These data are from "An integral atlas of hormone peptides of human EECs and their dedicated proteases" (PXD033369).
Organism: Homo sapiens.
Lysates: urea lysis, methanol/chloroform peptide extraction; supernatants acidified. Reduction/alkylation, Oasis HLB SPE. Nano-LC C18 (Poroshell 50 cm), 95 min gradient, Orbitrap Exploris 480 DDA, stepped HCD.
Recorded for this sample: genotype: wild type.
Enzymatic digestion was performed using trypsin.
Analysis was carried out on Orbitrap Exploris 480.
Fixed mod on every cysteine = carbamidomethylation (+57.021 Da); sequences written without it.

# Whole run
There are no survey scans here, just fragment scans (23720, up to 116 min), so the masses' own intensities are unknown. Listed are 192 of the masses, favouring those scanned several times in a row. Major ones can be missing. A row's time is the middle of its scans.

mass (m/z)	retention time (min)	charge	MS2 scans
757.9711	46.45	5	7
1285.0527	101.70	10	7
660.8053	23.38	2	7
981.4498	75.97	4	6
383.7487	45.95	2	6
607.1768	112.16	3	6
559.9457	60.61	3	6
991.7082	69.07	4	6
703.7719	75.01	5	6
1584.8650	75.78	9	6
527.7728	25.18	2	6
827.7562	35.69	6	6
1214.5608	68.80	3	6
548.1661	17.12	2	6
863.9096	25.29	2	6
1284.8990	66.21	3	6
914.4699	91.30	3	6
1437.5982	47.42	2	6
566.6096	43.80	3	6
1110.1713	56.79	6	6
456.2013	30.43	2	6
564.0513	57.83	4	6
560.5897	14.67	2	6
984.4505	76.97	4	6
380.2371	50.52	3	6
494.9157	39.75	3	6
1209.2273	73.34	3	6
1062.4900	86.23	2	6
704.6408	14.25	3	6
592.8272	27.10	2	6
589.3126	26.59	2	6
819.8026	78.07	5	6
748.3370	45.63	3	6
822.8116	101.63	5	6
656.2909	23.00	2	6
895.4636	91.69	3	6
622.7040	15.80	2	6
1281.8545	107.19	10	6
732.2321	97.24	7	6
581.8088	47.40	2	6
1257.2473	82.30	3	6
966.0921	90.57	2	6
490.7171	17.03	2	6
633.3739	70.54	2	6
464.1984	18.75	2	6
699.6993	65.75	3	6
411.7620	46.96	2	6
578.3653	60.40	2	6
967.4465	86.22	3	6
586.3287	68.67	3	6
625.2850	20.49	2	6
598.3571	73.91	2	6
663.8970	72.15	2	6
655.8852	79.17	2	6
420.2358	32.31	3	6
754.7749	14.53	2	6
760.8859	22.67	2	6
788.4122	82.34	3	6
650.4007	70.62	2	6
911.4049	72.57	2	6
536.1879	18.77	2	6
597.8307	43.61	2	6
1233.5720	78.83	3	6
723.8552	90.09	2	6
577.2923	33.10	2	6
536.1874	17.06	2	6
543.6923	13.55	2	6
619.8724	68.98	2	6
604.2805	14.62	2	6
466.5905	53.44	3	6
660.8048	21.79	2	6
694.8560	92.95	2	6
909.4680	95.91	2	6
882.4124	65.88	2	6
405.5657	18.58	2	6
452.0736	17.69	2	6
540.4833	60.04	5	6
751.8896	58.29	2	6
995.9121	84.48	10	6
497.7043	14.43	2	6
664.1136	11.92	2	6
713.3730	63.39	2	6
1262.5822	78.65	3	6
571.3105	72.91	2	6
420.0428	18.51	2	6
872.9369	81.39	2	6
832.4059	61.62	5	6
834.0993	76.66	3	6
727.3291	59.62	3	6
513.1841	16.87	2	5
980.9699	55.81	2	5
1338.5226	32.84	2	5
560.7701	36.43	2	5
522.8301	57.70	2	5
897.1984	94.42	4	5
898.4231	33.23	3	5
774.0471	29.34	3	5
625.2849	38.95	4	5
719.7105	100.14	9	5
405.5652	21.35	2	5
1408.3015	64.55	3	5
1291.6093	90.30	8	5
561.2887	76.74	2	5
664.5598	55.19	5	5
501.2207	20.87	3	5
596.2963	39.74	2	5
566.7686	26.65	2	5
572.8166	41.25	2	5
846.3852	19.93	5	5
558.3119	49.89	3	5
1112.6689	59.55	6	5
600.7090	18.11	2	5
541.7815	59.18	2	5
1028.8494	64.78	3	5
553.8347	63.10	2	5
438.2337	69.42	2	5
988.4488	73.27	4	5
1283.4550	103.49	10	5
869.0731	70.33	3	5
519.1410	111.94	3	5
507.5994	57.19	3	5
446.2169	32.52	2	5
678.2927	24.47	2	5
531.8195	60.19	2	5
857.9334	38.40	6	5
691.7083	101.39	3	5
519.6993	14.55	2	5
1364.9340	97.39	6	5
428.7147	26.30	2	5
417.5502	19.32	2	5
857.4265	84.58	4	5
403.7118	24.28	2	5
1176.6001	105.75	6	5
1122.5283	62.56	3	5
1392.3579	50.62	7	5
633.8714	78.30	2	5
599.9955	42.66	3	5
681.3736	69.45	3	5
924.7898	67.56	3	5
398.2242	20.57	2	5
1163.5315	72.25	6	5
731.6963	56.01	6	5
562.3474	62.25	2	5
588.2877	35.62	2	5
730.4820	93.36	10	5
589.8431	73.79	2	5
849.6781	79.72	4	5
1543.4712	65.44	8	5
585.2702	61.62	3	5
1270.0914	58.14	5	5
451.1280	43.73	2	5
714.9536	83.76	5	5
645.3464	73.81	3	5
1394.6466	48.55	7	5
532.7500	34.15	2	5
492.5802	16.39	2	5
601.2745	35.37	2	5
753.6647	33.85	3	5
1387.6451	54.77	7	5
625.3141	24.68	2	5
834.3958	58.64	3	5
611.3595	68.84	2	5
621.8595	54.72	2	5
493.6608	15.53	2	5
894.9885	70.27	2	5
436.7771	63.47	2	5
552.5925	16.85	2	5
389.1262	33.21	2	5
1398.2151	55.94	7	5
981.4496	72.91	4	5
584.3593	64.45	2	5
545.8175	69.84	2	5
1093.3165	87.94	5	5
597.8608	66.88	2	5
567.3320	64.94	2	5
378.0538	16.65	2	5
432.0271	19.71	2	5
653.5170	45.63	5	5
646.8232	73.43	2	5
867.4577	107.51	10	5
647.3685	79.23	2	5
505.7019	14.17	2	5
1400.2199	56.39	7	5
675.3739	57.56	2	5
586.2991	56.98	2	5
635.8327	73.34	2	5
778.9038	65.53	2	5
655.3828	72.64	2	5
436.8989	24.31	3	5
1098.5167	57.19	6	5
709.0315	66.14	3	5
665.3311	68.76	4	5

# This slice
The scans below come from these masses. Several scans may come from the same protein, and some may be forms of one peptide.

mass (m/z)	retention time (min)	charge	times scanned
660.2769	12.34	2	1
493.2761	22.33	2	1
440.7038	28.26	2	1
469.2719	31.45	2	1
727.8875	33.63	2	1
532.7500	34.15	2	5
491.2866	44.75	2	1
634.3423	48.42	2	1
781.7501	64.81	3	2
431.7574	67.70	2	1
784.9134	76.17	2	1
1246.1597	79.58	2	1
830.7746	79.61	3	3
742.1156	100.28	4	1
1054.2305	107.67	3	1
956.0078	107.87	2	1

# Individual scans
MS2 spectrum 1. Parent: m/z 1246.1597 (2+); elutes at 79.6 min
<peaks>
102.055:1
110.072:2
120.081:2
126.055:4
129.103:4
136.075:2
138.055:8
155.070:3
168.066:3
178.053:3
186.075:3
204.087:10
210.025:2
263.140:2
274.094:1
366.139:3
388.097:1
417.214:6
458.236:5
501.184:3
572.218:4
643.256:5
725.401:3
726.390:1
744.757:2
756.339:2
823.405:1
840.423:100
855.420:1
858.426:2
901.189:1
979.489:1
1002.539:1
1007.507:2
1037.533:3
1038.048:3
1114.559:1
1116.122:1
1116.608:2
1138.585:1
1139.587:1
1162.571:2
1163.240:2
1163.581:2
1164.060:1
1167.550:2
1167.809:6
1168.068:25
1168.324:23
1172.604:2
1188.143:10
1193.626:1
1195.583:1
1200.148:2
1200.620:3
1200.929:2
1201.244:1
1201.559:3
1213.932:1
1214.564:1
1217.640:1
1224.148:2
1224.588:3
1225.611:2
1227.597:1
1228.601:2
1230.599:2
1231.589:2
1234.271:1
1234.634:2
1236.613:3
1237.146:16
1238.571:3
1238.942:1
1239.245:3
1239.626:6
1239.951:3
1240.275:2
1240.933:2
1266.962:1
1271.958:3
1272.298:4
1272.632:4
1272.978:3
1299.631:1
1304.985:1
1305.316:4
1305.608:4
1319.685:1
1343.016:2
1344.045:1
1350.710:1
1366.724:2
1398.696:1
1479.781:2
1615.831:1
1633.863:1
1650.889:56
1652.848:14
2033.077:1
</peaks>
Fragment matches: no ion series assigned
Hits: no peptide assigned

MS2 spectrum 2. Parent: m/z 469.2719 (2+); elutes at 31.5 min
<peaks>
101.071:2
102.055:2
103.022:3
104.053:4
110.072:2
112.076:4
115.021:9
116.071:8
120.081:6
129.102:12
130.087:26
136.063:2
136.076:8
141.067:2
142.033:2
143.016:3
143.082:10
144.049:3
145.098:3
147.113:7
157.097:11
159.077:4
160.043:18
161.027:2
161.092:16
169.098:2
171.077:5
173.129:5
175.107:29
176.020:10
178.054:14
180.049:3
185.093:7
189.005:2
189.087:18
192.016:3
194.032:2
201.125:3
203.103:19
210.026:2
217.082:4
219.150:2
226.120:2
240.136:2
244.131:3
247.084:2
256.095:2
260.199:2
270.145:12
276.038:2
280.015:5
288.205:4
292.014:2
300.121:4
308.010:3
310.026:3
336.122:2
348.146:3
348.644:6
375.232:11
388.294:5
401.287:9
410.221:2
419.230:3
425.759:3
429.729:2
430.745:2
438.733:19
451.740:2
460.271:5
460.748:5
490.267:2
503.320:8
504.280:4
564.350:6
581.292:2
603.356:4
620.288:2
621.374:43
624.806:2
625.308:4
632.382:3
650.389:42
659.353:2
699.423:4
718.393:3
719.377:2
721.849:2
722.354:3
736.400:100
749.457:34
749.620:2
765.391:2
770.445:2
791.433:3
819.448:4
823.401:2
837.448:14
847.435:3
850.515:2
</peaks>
Fragment matches:
147.113: y1
260.199: y2
388.294: y3
503.320: y4
650.389: y5
749.457: y6
375.232: y6++
850.515: y7
425.759: y7++
189.087: b2
791.433: b7
129.102: y1-H2O
130.087: y1-NH3
632.382: y5-H2O
171.077: b2-H2O
270.145: b3-H2O
161.092: a2
460.271: prec-H2O++
490.267: int(VFDK)
504.280: int(FDKL)
120.081: immonium F
Hits:
1) STVFDKLK (confidence 0.99)
Source protein: Albumin (ALB, P02769, Bos taurus), a common contaminant

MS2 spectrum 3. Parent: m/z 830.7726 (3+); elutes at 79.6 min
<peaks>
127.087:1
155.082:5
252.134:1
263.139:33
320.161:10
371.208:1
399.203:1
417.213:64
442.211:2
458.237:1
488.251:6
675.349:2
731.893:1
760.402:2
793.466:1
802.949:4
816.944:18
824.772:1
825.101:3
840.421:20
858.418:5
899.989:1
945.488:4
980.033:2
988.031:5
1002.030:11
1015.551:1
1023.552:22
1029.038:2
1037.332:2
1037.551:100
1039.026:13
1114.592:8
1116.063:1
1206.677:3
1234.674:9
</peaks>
Fragment matches:
263.139: y2
320.161: y3
417.213: y4
488.251: y5
858.418: y8
458.237: b4
840.421: b8
675.349: b13++
731.893: b14++
760.402: b15++
816.944: b16++
945.488: b18++
1002.030: b19++
1037.551: b20++
1114.592: b22++
399.203: y4-H2O
1029.038: b20-NH3++
824.772: prec-H2O+++
825.101: prec-NH3+++
127.087: int(PG-CO)
155.082: int(PG)
252.134: int(PGP)
442.211: int(PCLA)
Hits:
1) DVSRPAVDPAANRLGLPCLAPGPF (confidence 0.90)
Source protein: Neuropeptide W (NPW, Q8N729)

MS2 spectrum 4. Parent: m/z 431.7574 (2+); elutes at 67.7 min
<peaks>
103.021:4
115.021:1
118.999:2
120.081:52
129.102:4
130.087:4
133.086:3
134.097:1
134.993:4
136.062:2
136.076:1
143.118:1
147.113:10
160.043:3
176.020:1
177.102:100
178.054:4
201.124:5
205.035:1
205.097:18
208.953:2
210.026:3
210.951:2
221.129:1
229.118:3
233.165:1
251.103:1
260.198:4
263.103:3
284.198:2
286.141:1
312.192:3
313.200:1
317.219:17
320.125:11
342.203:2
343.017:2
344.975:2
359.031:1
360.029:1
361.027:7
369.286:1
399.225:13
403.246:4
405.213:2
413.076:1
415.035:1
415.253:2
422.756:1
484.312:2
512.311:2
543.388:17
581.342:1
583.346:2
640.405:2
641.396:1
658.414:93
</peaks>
Fragment matches:
147.113: y1
260.198: y2
317.219: y3
543.388: y5
658.414: y6
403.246: y7++
205.097: b2
320.125: b3
129.102: y1-H2O
130.087: y1-NH3
640.405: y6-H2O
177.102: a2
201.124: int(DI-CO)
229.118: int(DI)
263.103: int(FD)
284.198: int(ILG)
342.203: int(DIL)
399.225: int(DILG)
120.081: immonium F
Hits:
1) GFDILGIK (confidence 0.99)
Source protein: Arginine--tRNA ligase, cytoplasmic (RARS1, P54136)

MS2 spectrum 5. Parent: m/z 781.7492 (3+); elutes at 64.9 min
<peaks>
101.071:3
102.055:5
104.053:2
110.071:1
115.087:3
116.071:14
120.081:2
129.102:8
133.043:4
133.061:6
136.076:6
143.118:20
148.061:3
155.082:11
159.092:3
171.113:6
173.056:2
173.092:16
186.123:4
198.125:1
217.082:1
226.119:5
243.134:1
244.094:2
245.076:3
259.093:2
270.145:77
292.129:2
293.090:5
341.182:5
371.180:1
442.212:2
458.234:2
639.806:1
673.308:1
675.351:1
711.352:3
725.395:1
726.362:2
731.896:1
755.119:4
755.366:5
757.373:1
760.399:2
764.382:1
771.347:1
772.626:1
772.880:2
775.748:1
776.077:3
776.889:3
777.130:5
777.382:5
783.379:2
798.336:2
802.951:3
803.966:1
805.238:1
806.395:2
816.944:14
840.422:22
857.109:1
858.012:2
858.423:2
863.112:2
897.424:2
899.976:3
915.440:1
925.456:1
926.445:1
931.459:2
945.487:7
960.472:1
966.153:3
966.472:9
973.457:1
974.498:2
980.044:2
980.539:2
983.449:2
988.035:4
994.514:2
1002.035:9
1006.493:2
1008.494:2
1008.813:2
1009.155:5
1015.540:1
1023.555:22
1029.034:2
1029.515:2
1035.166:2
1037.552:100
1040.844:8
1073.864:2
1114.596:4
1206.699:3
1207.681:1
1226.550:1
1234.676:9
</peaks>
Compared with scan 3, the neutral mass is about 147.07 Da lighter. The peaks in common include that scan's b13++, b14++, b15++, b16++, b18++, b19++, b20++ and b22++. Shifted by that mass: scan 3's y2 to 116.071 (y1 here), y3 to 173.092 (y2 here), y4 to 270.145 (y3 here), y5 to 341.182 (y4 here), y8 to 711.352 (y7 here).
Fragment matches:
116.071: y1
173.092: y2
270.145: y3
341.182: y4
711.352: y7
458.234: b4
725.395: b7
840.422: b8
675.351: b13++
731.896: b14++
760.399: b15++
816.944: b16++
945.487: b18++
1002.035: b19++
1037.552: b20++
1114.596: b22++
155.082: y2-H2O
1029.034: b20-NH3++
775.748: prec-H2O+++
776.077: prec-NH3+++
143.118: int(AV-CO)
171.113: int(AV)
226.119: int(APG)
442.212: int(PCLA)
133.043: immonium C(cam)
Hits:
1) DVSRPAVDPAANRLGLPCLAPGP (confidence 0.99)
Source protein: Neuropeptide W (NPW, Q8N729)

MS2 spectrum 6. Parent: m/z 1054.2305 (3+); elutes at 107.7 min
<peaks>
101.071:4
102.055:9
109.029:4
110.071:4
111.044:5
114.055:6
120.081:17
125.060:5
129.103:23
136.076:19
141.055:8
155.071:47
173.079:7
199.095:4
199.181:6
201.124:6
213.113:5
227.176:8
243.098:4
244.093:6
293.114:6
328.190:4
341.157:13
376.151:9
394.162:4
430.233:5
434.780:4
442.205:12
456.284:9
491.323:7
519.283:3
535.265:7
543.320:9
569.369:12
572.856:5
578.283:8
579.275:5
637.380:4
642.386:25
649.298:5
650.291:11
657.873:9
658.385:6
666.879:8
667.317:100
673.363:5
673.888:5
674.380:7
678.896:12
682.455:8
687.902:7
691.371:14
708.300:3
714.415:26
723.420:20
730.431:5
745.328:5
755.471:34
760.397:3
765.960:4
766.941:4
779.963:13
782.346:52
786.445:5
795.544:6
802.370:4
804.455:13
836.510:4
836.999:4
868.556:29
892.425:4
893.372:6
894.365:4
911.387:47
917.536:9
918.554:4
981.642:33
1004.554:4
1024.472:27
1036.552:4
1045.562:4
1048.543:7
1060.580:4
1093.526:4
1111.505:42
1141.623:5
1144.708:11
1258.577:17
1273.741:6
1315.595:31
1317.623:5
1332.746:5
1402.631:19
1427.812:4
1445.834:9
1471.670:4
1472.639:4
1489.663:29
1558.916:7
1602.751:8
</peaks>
Fragment matches:
341.157: y3
442.205: y4
667.317: y6
782.346: y7
911.387: y8
1024.472: y9
1111.505: y10
1258.577: y11
1315.595: y12
1402.631: y13
1489.663: y14
745.328: y14++
1602.751: y15
430.233: b4
543.320: b5
642.386: b6
755.471: b7
868.556: b8
434.780: b8++
981.642: b9
491.323: b9++
1144.708: b10
572.856: b10++
1273.741: b11
637.380: b11++
687.902: b12++
1445.834: b13
723.420: b13++
1558.916: b14
779.963: b14++
836.510: b15++
650.291: y6-NH3
893.372: y8-H2O
894.365: y8-NH3
1472.639: y14-NH3
678.896: b12-H2O++
1427.812: b13-H2O
714.415: b13-H2O++
1060.580: b20-NH3++
1048.543: prec-NH3+++
199.181: int(IL-CO)
201.124: int(LS)
227.176: int(IL)
293.114: int(YE)
328.190: int(DLV)
376.151: int(YET-H2O)
394.162: int(YET)
456.284: int(VKDL)
519.283: int(LLYE)
535.265: int(PQTHA)
101.071: immonium Q
102.055: immonium E
110.071: immonium H
120.081: immonium F
136.076: immonium Y
Hits:
1) SVKDLVILLYETALLSSGFSLEDPQTHAN (confidence 0.99)
Source protein: Heat shock protein HSP 90-alpha (HSP90AA1, P07900)

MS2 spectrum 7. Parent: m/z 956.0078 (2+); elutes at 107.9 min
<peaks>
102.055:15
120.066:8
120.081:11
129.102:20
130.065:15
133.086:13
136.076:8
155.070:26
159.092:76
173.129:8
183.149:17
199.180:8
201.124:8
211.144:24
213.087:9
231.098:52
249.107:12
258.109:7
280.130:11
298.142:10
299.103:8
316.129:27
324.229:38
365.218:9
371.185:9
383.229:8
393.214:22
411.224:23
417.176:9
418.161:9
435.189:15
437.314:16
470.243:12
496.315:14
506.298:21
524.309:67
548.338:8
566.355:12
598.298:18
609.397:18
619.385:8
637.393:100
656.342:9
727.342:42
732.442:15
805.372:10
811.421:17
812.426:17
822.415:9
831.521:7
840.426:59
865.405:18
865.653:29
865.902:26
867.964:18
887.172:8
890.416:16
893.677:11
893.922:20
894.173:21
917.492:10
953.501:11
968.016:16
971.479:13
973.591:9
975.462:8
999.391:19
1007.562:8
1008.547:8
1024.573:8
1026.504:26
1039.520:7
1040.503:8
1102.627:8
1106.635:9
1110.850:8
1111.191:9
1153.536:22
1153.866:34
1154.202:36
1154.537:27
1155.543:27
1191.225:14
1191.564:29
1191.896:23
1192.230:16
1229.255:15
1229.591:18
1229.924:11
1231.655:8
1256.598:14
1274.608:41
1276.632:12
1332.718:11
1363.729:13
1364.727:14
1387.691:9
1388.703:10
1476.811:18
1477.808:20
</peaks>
Fragment matches:
120.066: y1
249.107: y2
435.189: y3
805.372: y6
1274.608: y10
1387.691: y11
298.142: b3
411.224: b4
524.309: b5
637.393: b6
1007.562: b9
1106.635: b10
1363.729: b12
1476.811: b13
231.098: y2-H2O
417.176: y3-H2O
1256.598: y10-H2O
280.130: b3-H2O
393.214: b4-H2O
506.298: b5-H2O
619.385: b6-H2O
102.055: a1
383.229: a4
496.315: a5
609.397: a6
324.229: int(PLL)
437.314: int(PLLL)
470.243: int(PSWV)
598.298: int(PSWVQ)
727.342: int(PSWVQE)
159.092: immonium W
1364.727: b12 M+1
1388.703: y11 M+1
1477.808: b13 M+1
Hits:
1) EAPLLLPSWVQELWET (confidence 0.99)
Source protein: Neuropeptide W (NPW, Q8N729)

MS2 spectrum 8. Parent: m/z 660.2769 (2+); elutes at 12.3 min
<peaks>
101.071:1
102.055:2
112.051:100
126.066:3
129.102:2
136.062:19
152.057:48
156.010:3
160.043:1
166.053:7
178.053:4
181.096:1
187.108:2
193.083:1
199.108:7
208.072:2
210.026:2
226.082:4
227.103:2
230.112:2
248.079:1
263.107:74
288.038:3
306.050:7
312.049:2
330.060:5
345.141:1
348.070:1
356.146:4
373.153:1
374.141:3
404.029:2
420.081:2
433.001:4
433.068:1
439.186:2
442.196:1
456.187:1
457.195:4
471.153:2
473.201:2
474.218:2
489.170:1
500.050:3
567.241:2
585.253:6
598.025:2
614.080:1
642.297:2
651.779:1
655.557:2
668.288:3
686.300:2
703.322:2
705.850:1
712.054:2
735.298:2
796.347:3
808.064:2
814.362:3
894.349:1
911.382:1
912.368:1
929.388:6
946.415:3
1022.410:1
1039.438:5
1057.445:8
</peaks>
Fragment matches:
166.053: y1
263.107: y2
735.298: y6
227.103: b2
356.146: b3
457.195: b4
585.253: b5
686.300: b6
814.362: b7
929.388: b8
1057.445: b9
373.153: y3-H2O
374.141: y3-NH3
442.196: y4-CH4SO
489.170: y4-NH3
439.186: b4-H2O
567.241: b5-H2O
668.288: b6-H2O
796.347: b7-H2O
911.382: b8-H2O
912.368: b8-NH3
1039.438: b9-H2O
199.108: a2
345.141: int(TQD)
473.201: int(QTQD)
101.071: immonium Q
102.055: immonium E
Hits:
1) PEETQTQDQPM(+15.99) (confidence 0.95)
Source protein: Heat shock protein HSP 90-alpha (HSP90AA1, P07900) (or a close relative)

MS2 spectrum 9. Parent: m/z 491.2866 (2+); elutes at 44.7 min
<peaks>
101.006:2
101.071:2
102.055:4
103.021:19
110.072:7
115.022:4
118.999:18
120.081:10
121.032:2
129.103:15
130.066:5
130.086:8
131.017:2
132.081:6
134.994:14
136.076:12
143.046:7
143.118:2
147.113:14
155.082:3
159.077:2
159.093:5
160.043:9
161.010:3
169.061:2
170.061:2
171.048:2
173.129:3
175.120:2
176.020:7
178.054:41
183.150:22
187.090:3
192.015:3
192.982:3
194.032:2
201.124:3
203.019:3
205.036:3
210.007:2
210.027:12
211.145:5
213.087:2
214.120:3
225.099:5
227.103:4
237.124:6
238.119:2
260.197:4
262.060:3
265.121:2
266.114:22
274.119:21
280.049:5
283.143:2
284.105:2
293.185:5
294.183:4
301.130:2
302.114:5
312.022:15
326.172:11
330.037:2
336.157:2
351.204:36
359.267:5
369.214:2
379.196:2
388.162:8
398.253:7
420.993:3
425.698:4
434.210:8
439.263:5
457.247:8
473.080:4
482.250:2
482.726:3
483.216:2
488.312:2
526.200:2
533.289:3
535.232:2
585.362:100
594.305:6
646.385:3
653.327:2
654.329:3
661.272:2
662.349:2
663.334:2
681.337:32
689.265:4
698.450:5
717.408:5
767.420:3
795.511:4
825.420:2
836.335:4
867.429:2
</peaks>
Fragment matches:
147.113: y1
260.197: y2
359.267: y3
488.312: y4
585.362: y5
293.185: y5++
698.450: y6
795.511: y7
398.253: y7++
129.103: y1-H2O
130.086: y1-NH3
169.061: b2-H2O
266.114: b3-H2O
379.196: b4-H2O
102.055: a1
159.077: a2
326.172: int(PEV)
Hits:
1) EGPIPEVLK (confidence 0.99)
Source protein: Cathepsin D (CTSD, P07339)

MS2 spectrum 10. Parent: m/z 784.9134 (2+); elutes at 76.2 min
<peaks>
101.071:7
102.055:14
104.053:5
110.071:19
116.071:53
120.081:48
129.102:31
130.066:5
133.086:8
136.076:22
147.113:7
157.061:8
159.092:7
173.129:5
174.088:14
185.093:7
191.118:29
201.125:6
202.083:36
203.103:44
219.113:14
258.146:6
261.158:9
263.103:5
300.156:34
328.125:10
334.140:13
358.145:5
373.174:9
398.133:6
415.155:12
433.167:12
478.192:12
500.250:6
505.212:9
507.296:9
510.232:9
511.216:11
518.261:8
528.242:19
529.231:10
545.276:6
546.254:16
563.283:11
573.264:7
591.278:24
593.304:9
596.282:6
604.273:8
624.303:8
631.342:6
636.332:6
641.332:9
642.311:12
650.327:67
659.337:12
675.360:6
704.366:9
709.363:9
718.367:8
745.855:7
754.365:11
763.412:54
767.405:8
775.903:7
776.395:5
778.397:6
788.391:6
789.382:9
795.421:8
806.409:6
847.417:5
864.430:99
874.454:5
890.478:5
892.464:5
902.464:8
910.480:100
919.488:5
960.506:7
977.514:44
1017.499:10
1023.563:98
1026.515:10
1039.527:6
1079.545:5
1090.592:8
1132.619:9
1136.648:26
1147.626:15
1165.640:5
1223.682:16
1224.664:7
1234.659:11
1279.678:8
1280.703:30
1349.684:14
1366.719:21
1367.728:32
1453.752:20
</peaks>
Fragment matches:
116.071: y1
203.103: y2
593.304: y5
650.327: y6
763.412: y7
910.480: y8
1023.563: y9
1136.648: y10
1223.682: y11
1280.703: y12
1367.728: y13
202.083: b2
433.167: b5
546.254: b6
659.337: b7
806.409: b8
919.488: b9
1132.619: b11
1279.678: b12
1366.719: b13
1453.752: b14
185.093: y2-H2O
892.464: y8-H2O
328.125: b4-H2O
415.155: b5-H2O
528.242: b6-H2O
529.231: b6-NH3
641.332: b7-H2O
642.311: b7-NH3
788.391: b8-H2O
789.382: b8-NH3
902.464: b9-NH3
631.342: b12-H2O++
1349.684: b13-NH3
718.367: b14-H2O++
174.088: a2
518.261: a6
775.903: prec-H2O++
776.395: prec-NH3++
173.129: int(SI-CO)
201.125: int(SI)
258.146: int(GSI)
261.158: int(LF)
120.081: immonium F
Hits:
1) NSSGSILFLGRFSSP (confidence 0.99)
Source protein: Leukocyte elastase inhibitor (SERPINB1, P30740)

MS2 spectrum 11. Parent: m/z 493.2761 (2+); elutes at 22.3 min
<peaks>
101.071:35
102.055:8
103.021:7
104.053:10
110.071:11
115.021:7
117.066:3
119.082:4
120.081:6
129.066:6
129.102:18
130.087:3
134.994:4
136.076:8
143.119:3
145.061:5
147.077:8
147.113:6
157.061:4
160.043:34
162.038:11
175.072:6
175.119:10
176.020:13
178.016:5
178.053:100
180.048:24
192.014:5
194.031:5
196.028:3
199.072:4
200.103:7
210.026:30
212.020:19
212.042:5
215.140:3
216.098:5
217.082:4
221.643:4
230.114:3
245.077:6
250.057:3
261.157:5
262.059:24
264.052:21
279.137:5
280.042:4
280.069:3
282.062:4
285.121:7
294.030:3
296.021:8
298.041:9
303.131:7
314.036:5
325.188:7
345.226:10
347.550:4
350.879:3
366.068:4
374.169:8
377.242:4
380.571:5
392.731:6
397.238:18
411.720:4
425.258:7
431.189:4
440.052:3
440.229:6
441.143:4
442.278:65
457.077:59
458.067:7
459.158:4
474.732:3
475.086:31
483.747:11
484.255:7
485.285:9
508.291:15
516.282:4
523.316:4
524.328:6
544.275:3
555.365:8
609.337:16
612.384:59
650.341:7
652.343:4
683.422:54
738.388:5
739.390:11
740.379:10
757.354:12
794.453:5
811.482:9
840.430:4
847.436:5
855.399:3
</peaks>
Fragment matches:
345.226: y3
442.278: y4
555.365: y5
612.384: y6
683.422: y7
811.482: y8
175.072: b2
303.131: b3
374.169: b4
431.189: b5
544.275: b6
794.453: y8-NH3
157.061: b2-H2O
285.121: b3-H2O
147.077: a2
516.282: a6
101.071: immonium Q
Hits:
1) SSQAGIPVRA (confidence 0.99)
Source protein: Neuropeptide W (NPW, Q8N729)

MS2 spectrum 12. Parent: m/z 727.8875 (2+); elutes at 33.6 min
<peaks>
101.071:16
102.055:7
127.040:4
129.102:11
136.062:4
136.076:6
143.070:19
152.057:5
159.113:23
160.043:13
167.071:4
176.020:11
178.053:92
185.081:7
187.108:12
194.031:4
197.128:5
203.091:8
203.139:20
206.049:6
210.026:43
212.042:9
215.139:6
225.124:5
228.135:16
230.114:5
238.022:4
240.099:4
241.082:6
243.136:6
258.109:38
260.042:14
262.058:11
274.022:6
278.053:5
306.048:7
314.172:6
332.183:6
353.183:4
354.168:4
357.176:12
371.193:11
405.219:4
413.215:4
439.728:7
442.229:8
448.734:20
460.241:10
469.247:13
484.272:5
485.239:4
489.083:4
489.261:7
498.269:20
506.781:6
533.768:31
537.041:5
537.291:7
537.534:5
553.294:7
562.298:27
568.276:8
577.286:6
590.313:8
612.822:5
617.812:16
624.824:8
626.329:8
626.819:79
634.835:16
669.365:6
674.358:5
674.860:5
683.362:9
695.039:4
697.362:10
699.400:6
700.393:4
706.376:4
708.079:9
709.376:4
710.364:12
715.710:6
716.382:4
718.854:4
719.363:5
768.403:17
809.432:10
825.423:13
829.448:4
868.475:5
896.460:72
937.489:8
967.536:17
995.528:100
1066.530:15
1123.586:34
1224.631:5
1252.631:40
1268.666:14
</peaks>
Fragment matches:
203.139: y2
332.183: y3
460.241: y4
829.448: y9
1268.666: y13
634.835: y13++
187.108: b2
626.329: b6
697.362: b7
768.403: b8
825.423: b9
413.215: b9++
896.460: b10
448.734: b10++
995.528: b11
498.269: b11++
1123.586: b12
562.298: b12++
1252.631: b13
626.819: b13++
683.362: b14++
314.172: y3-H2O
442.229: y4-H2O
439.728: b10-H2O++
489.261: b11-H2O++
553.294: b12-H2O++
617.812: b13-H2O++
674.358: b14-H2O++
159.113: a2
669.365: a7
967.536: a11
1224.631: a13
197.128: int(VP)
215.139: int(EL-CO)
225.124: int(EL-H2O)
228.135: int(VQ)
230.114: int(QE-CO)
240.099: int(QE-H2O)
243.136: int(EL)
258.109: int(QE)
353.183: int(QEL-H2O)
357.176: int(VQE)
371.193: int(QEL)
101.071: immonium Q
102.055: immonium E
674.860: b14-H2O++ M+1
Hits:
1) SVPRGEAAGAVQELA (confidence 0.99)
Source protein: ProSAAS (PCSK1N, Q9UHG2)

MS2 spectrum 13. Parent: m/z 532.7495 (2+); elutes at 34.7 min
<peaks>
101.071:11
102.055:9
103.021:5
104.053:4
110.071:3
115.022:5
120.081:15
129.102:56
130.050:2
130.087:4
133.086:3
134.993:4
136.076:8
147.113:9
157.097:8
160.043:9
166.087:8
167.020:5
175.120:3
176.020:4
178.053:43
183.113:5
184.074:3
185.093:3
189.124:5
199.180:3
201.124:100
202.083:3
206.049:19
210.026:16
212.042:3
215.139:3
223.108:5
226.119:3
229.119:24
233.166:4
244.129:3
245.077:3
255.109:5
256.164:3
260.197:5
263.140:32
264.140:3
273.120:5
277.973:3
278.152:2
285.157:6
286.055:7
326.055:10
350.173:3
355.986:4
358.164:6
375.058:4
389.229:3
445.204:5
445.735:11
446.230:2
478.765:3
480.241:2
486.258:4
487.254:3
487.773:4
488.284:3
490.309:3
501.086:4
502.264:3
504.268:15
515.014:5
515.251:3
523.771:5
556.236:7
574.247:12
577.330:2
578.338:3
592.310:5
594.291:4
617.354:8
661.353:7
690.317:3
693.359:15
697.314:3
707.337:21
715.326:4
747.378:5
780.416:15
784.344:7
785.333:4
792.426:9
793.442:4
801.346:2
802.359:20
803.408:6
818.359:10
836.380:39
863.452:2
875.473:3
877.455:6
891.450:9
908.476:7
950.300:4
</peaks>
Fragment matches:
147.113: y1
707.337: y6
836.380: y7
229.119: b2
358.164: b3
486.258: b4
129.102: y1-H2O
130.087: y1-NH3
244.129: y2-H2O
690.317: y6-NH3
818.359: y7-H2O
102.055: a1
201.124: a2
104.053: immonium M
Hits:
1) EVQ(+0.98)KAMDDK (confidence 0.90)
Source protein: ATP-dependent 6-phosphofructokinase, liver type (PFKL, P17858)

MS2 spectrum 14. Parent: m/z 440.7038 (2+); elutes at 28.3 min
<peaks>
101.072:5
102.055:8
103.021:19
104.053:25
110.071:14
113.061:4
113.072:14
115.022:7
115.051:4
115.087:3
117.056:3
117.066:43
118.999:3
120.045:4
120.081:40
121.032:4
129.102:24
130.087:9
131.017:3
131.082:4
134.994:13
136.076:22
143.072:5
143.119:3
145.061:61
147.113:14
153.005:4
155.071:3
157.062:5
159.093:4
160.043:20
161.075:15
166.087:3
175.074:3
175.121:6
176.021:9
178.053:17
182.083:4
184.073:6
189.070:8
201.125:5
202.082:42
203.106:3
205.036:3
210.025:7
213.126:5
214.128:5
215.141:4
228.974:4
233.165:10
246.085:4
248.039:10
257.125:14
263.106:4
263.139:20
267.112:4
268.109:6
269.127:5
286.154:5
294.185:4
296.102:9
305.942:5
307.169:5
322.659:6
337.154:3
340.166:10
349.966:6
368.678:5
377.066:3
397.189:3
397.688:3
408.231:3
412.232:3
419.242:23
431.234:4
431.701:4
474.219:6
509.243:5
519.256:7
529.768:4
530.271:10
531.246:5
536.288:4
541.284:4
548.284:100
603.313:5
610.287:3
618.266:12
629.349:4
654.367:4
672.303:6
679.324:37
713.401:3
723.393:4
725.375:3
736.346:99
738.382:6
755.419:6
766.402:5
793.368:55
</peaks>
Fragment matches:
166.087: y1
263.139: y2
419.242: y3
548.284: y4
679.324: y5
340.166: y5++
736.346: y6
368.678: y6++
793.368: y7
397.189: y7++
145.061: b2
202.082: b3
618.266: b6
530.271: y4-H2O
184.073: b3-H2O
117.066: a2
431.701: prec-H2O++
115.051: int(GG)
161.075: int(GM-CO)
189.070: int(GM)
286.154: int(ER)
102.055: immonium E
104.053: immonium M
120.081: immonium F
397.688: y7++ M+1
Hits:
1) SGGMERPF (confidence 0.99)
Source protein: Neutral alpha-glucosidase AB (GANAB, Q14697)

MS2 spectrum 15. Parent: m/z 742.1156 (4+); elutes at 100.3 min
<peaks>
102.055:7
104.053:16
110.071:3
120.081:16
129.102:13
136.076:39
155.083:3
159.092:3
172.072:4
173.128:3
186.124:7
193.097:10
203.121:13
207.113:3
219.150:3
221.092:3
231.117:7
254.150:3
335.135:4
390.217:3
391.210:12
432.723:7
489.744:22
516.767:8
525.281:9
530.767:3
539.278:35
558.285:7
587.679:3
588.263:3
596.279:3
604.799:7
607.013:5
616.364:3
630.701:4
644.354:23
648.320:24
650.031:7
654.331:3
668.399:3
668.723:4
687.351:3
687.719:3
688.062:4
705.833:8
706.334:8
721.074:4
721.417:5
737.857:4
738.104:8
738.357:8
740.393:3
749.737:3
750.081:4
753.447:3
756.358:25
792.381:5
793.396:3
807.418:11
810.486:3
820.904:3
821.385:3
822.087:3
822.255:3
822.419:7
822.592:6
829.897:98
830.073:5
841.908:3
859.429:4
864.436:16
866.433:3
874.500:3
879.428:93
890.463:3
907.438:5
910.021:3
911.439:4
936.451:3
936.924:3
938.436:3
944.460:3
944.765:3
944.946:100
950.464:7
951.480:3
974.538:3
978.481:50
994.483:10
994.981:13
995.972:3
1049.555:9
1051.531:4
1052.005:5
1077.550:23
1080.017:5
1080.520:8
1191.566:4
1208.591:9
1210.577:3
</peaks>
Fragment matches:
648.320: y10++
705.833: y11++
756.358: y12++
829.897: y13++
879.428: y14++
944.946: y15++
994.483: y16++
1080.017: y18++
391.210: b3
644.354: b6
807.418: b7
864.436: b8
432.723: b8++
978.481: b9
489.744: b9++
1077.550: b10
539.278: b10++
1208.591: b11
604.799: b11++
654.331: b12++
821.385: y13-NH3++
530.767: b10-NH3++
1191.566: b11-NH3
207.113: a2
1049.555: a10
737.857: prec-NH3++++
155.083: int(PG)
172.072: int(GN)
193.097: int(YG-CO)
203.121: int(VM-CO)
221.092: int(YG)
231.117: int(VM)
254.150: int(PGV)
335.135: int(YGN)
104.053: immonium M
120.081: immonium F
136.076: immonium Y
159.092: immonium W
706.334: y11++ M+1
738.104: prec-NH3++++ M+1
738.357: prec-NH3++++ M+2
994.981: y16++ M+1
1080.520: y18++ M+1
Hits:
1) AYRPGVYGNVMVFTDWIYRQMRADG (confidence 0.90)
Source protein: Transmembrane protease serine 2 (TMPRSS2, O15393)

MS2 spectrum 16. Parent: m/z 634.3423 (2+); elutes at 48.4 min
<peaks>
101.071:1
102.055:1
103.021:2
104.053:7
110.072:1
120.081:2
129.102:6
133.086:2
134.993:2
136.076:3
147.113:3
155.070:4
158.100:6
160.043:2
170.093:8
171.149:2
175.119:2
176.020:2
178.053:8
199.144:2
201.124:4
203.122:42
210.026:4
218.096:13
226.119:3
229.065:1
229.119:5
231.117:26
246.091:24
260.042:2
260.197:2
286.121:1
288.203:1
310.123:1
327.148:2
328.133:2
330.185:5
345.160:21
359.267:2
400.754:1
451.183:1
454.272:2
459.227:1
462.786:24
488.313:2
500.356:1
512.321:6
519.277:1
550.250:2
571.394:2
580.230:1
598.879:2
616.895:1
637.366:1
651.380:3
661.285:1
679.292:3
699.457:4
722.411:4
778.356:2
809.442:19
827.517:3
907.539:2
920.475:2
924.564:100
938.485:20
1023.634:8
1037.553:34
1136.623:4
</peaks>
Fragment matches:
147.113: y1
260.197: y2
359.267: y3
488.313: y4
722.411: y6
809.442: y7
938.485: y8
1037.553: y9
519.277: y9++
1136.623: y10
231.117: b2
330.185: b3
459.227: b4
129.102: y1-H2O
920.475: y8-H2O
203.122: a2
451.183: int(ESAY)
102.055: immonium E
104.053: immonium M
136.076: immonium Y
Hits:
1) MVVESAYEVIK (confidence 0.90)
Source protein: L-lactate dehydrogenase B chain (LDHB, P07195)
Probably co-isolated: NMVPQQALVIR (2+), giving y1 175.119, b2 246.091, y2 288.203, b3 345.160, y4 500.356, y5 571.394, y6 699.457, y7 827.517, y8 924.564, y9 1023.634

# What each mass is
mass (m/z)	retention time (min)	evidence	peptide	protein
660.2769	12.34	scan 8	PEETQTQDQPM(+15.99)	HSP90AA1 (or a close relative)
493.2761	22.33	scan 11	SSQAGIPVRA	NPW
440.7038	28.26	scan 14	SGGMERPF	GANAB
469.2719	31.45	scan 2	STVFDKLK	ALB of Bos taurus, a contaminant
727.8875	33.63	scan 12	SVPRGEAAGAVQELA	PCSK1N
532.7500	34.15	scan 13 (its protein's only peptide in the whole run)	EVQ(+0.98)KAMDDK	PFKL (rests on one peptide)
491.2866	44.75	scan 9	EGPIPEVLK	CTSD
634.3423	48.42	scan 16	MVVESAYEVIK	LDHB
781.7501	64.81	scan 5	DVSRPAVDPAANRLGLPCLAPGP	NPW
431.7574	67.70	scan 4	GFDILGIK	RARS1
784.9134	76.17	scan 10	NSSGSILFLGRFSSP	SERPINB1
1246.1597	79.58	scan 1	not assigned	-
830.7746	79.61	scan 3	DVSRPAVDPAANRLGLPCLAPGPF	NPW
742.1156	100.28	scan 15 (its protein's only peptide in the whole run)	AYRPGVYGNVMVFTDWIYRQMRADG	TMPRSS2 (rests on one peptide)
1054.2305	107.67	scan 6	SVKDLVILLYETALLSSGFSLEDPQTHAN	HSP90AA1
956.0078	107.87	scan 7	EAPLLLPSWVQELWET	NPW

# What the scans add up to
- Scans 3, 5, 7 and 11: 4 peptides of Neuropeptide W (NPW, Q8N729). These scans cover residues 86-101, 105-114 and 142-165 of its 165 residues.
- Scans 6 and 8: 2 peptides of Heat shock protein HSP 90-alpha (HSP90AA1, P07900). These scans cover residues 2-12 and 658-686 of its 732 residues. 1 of the peptides could also come from a close relative.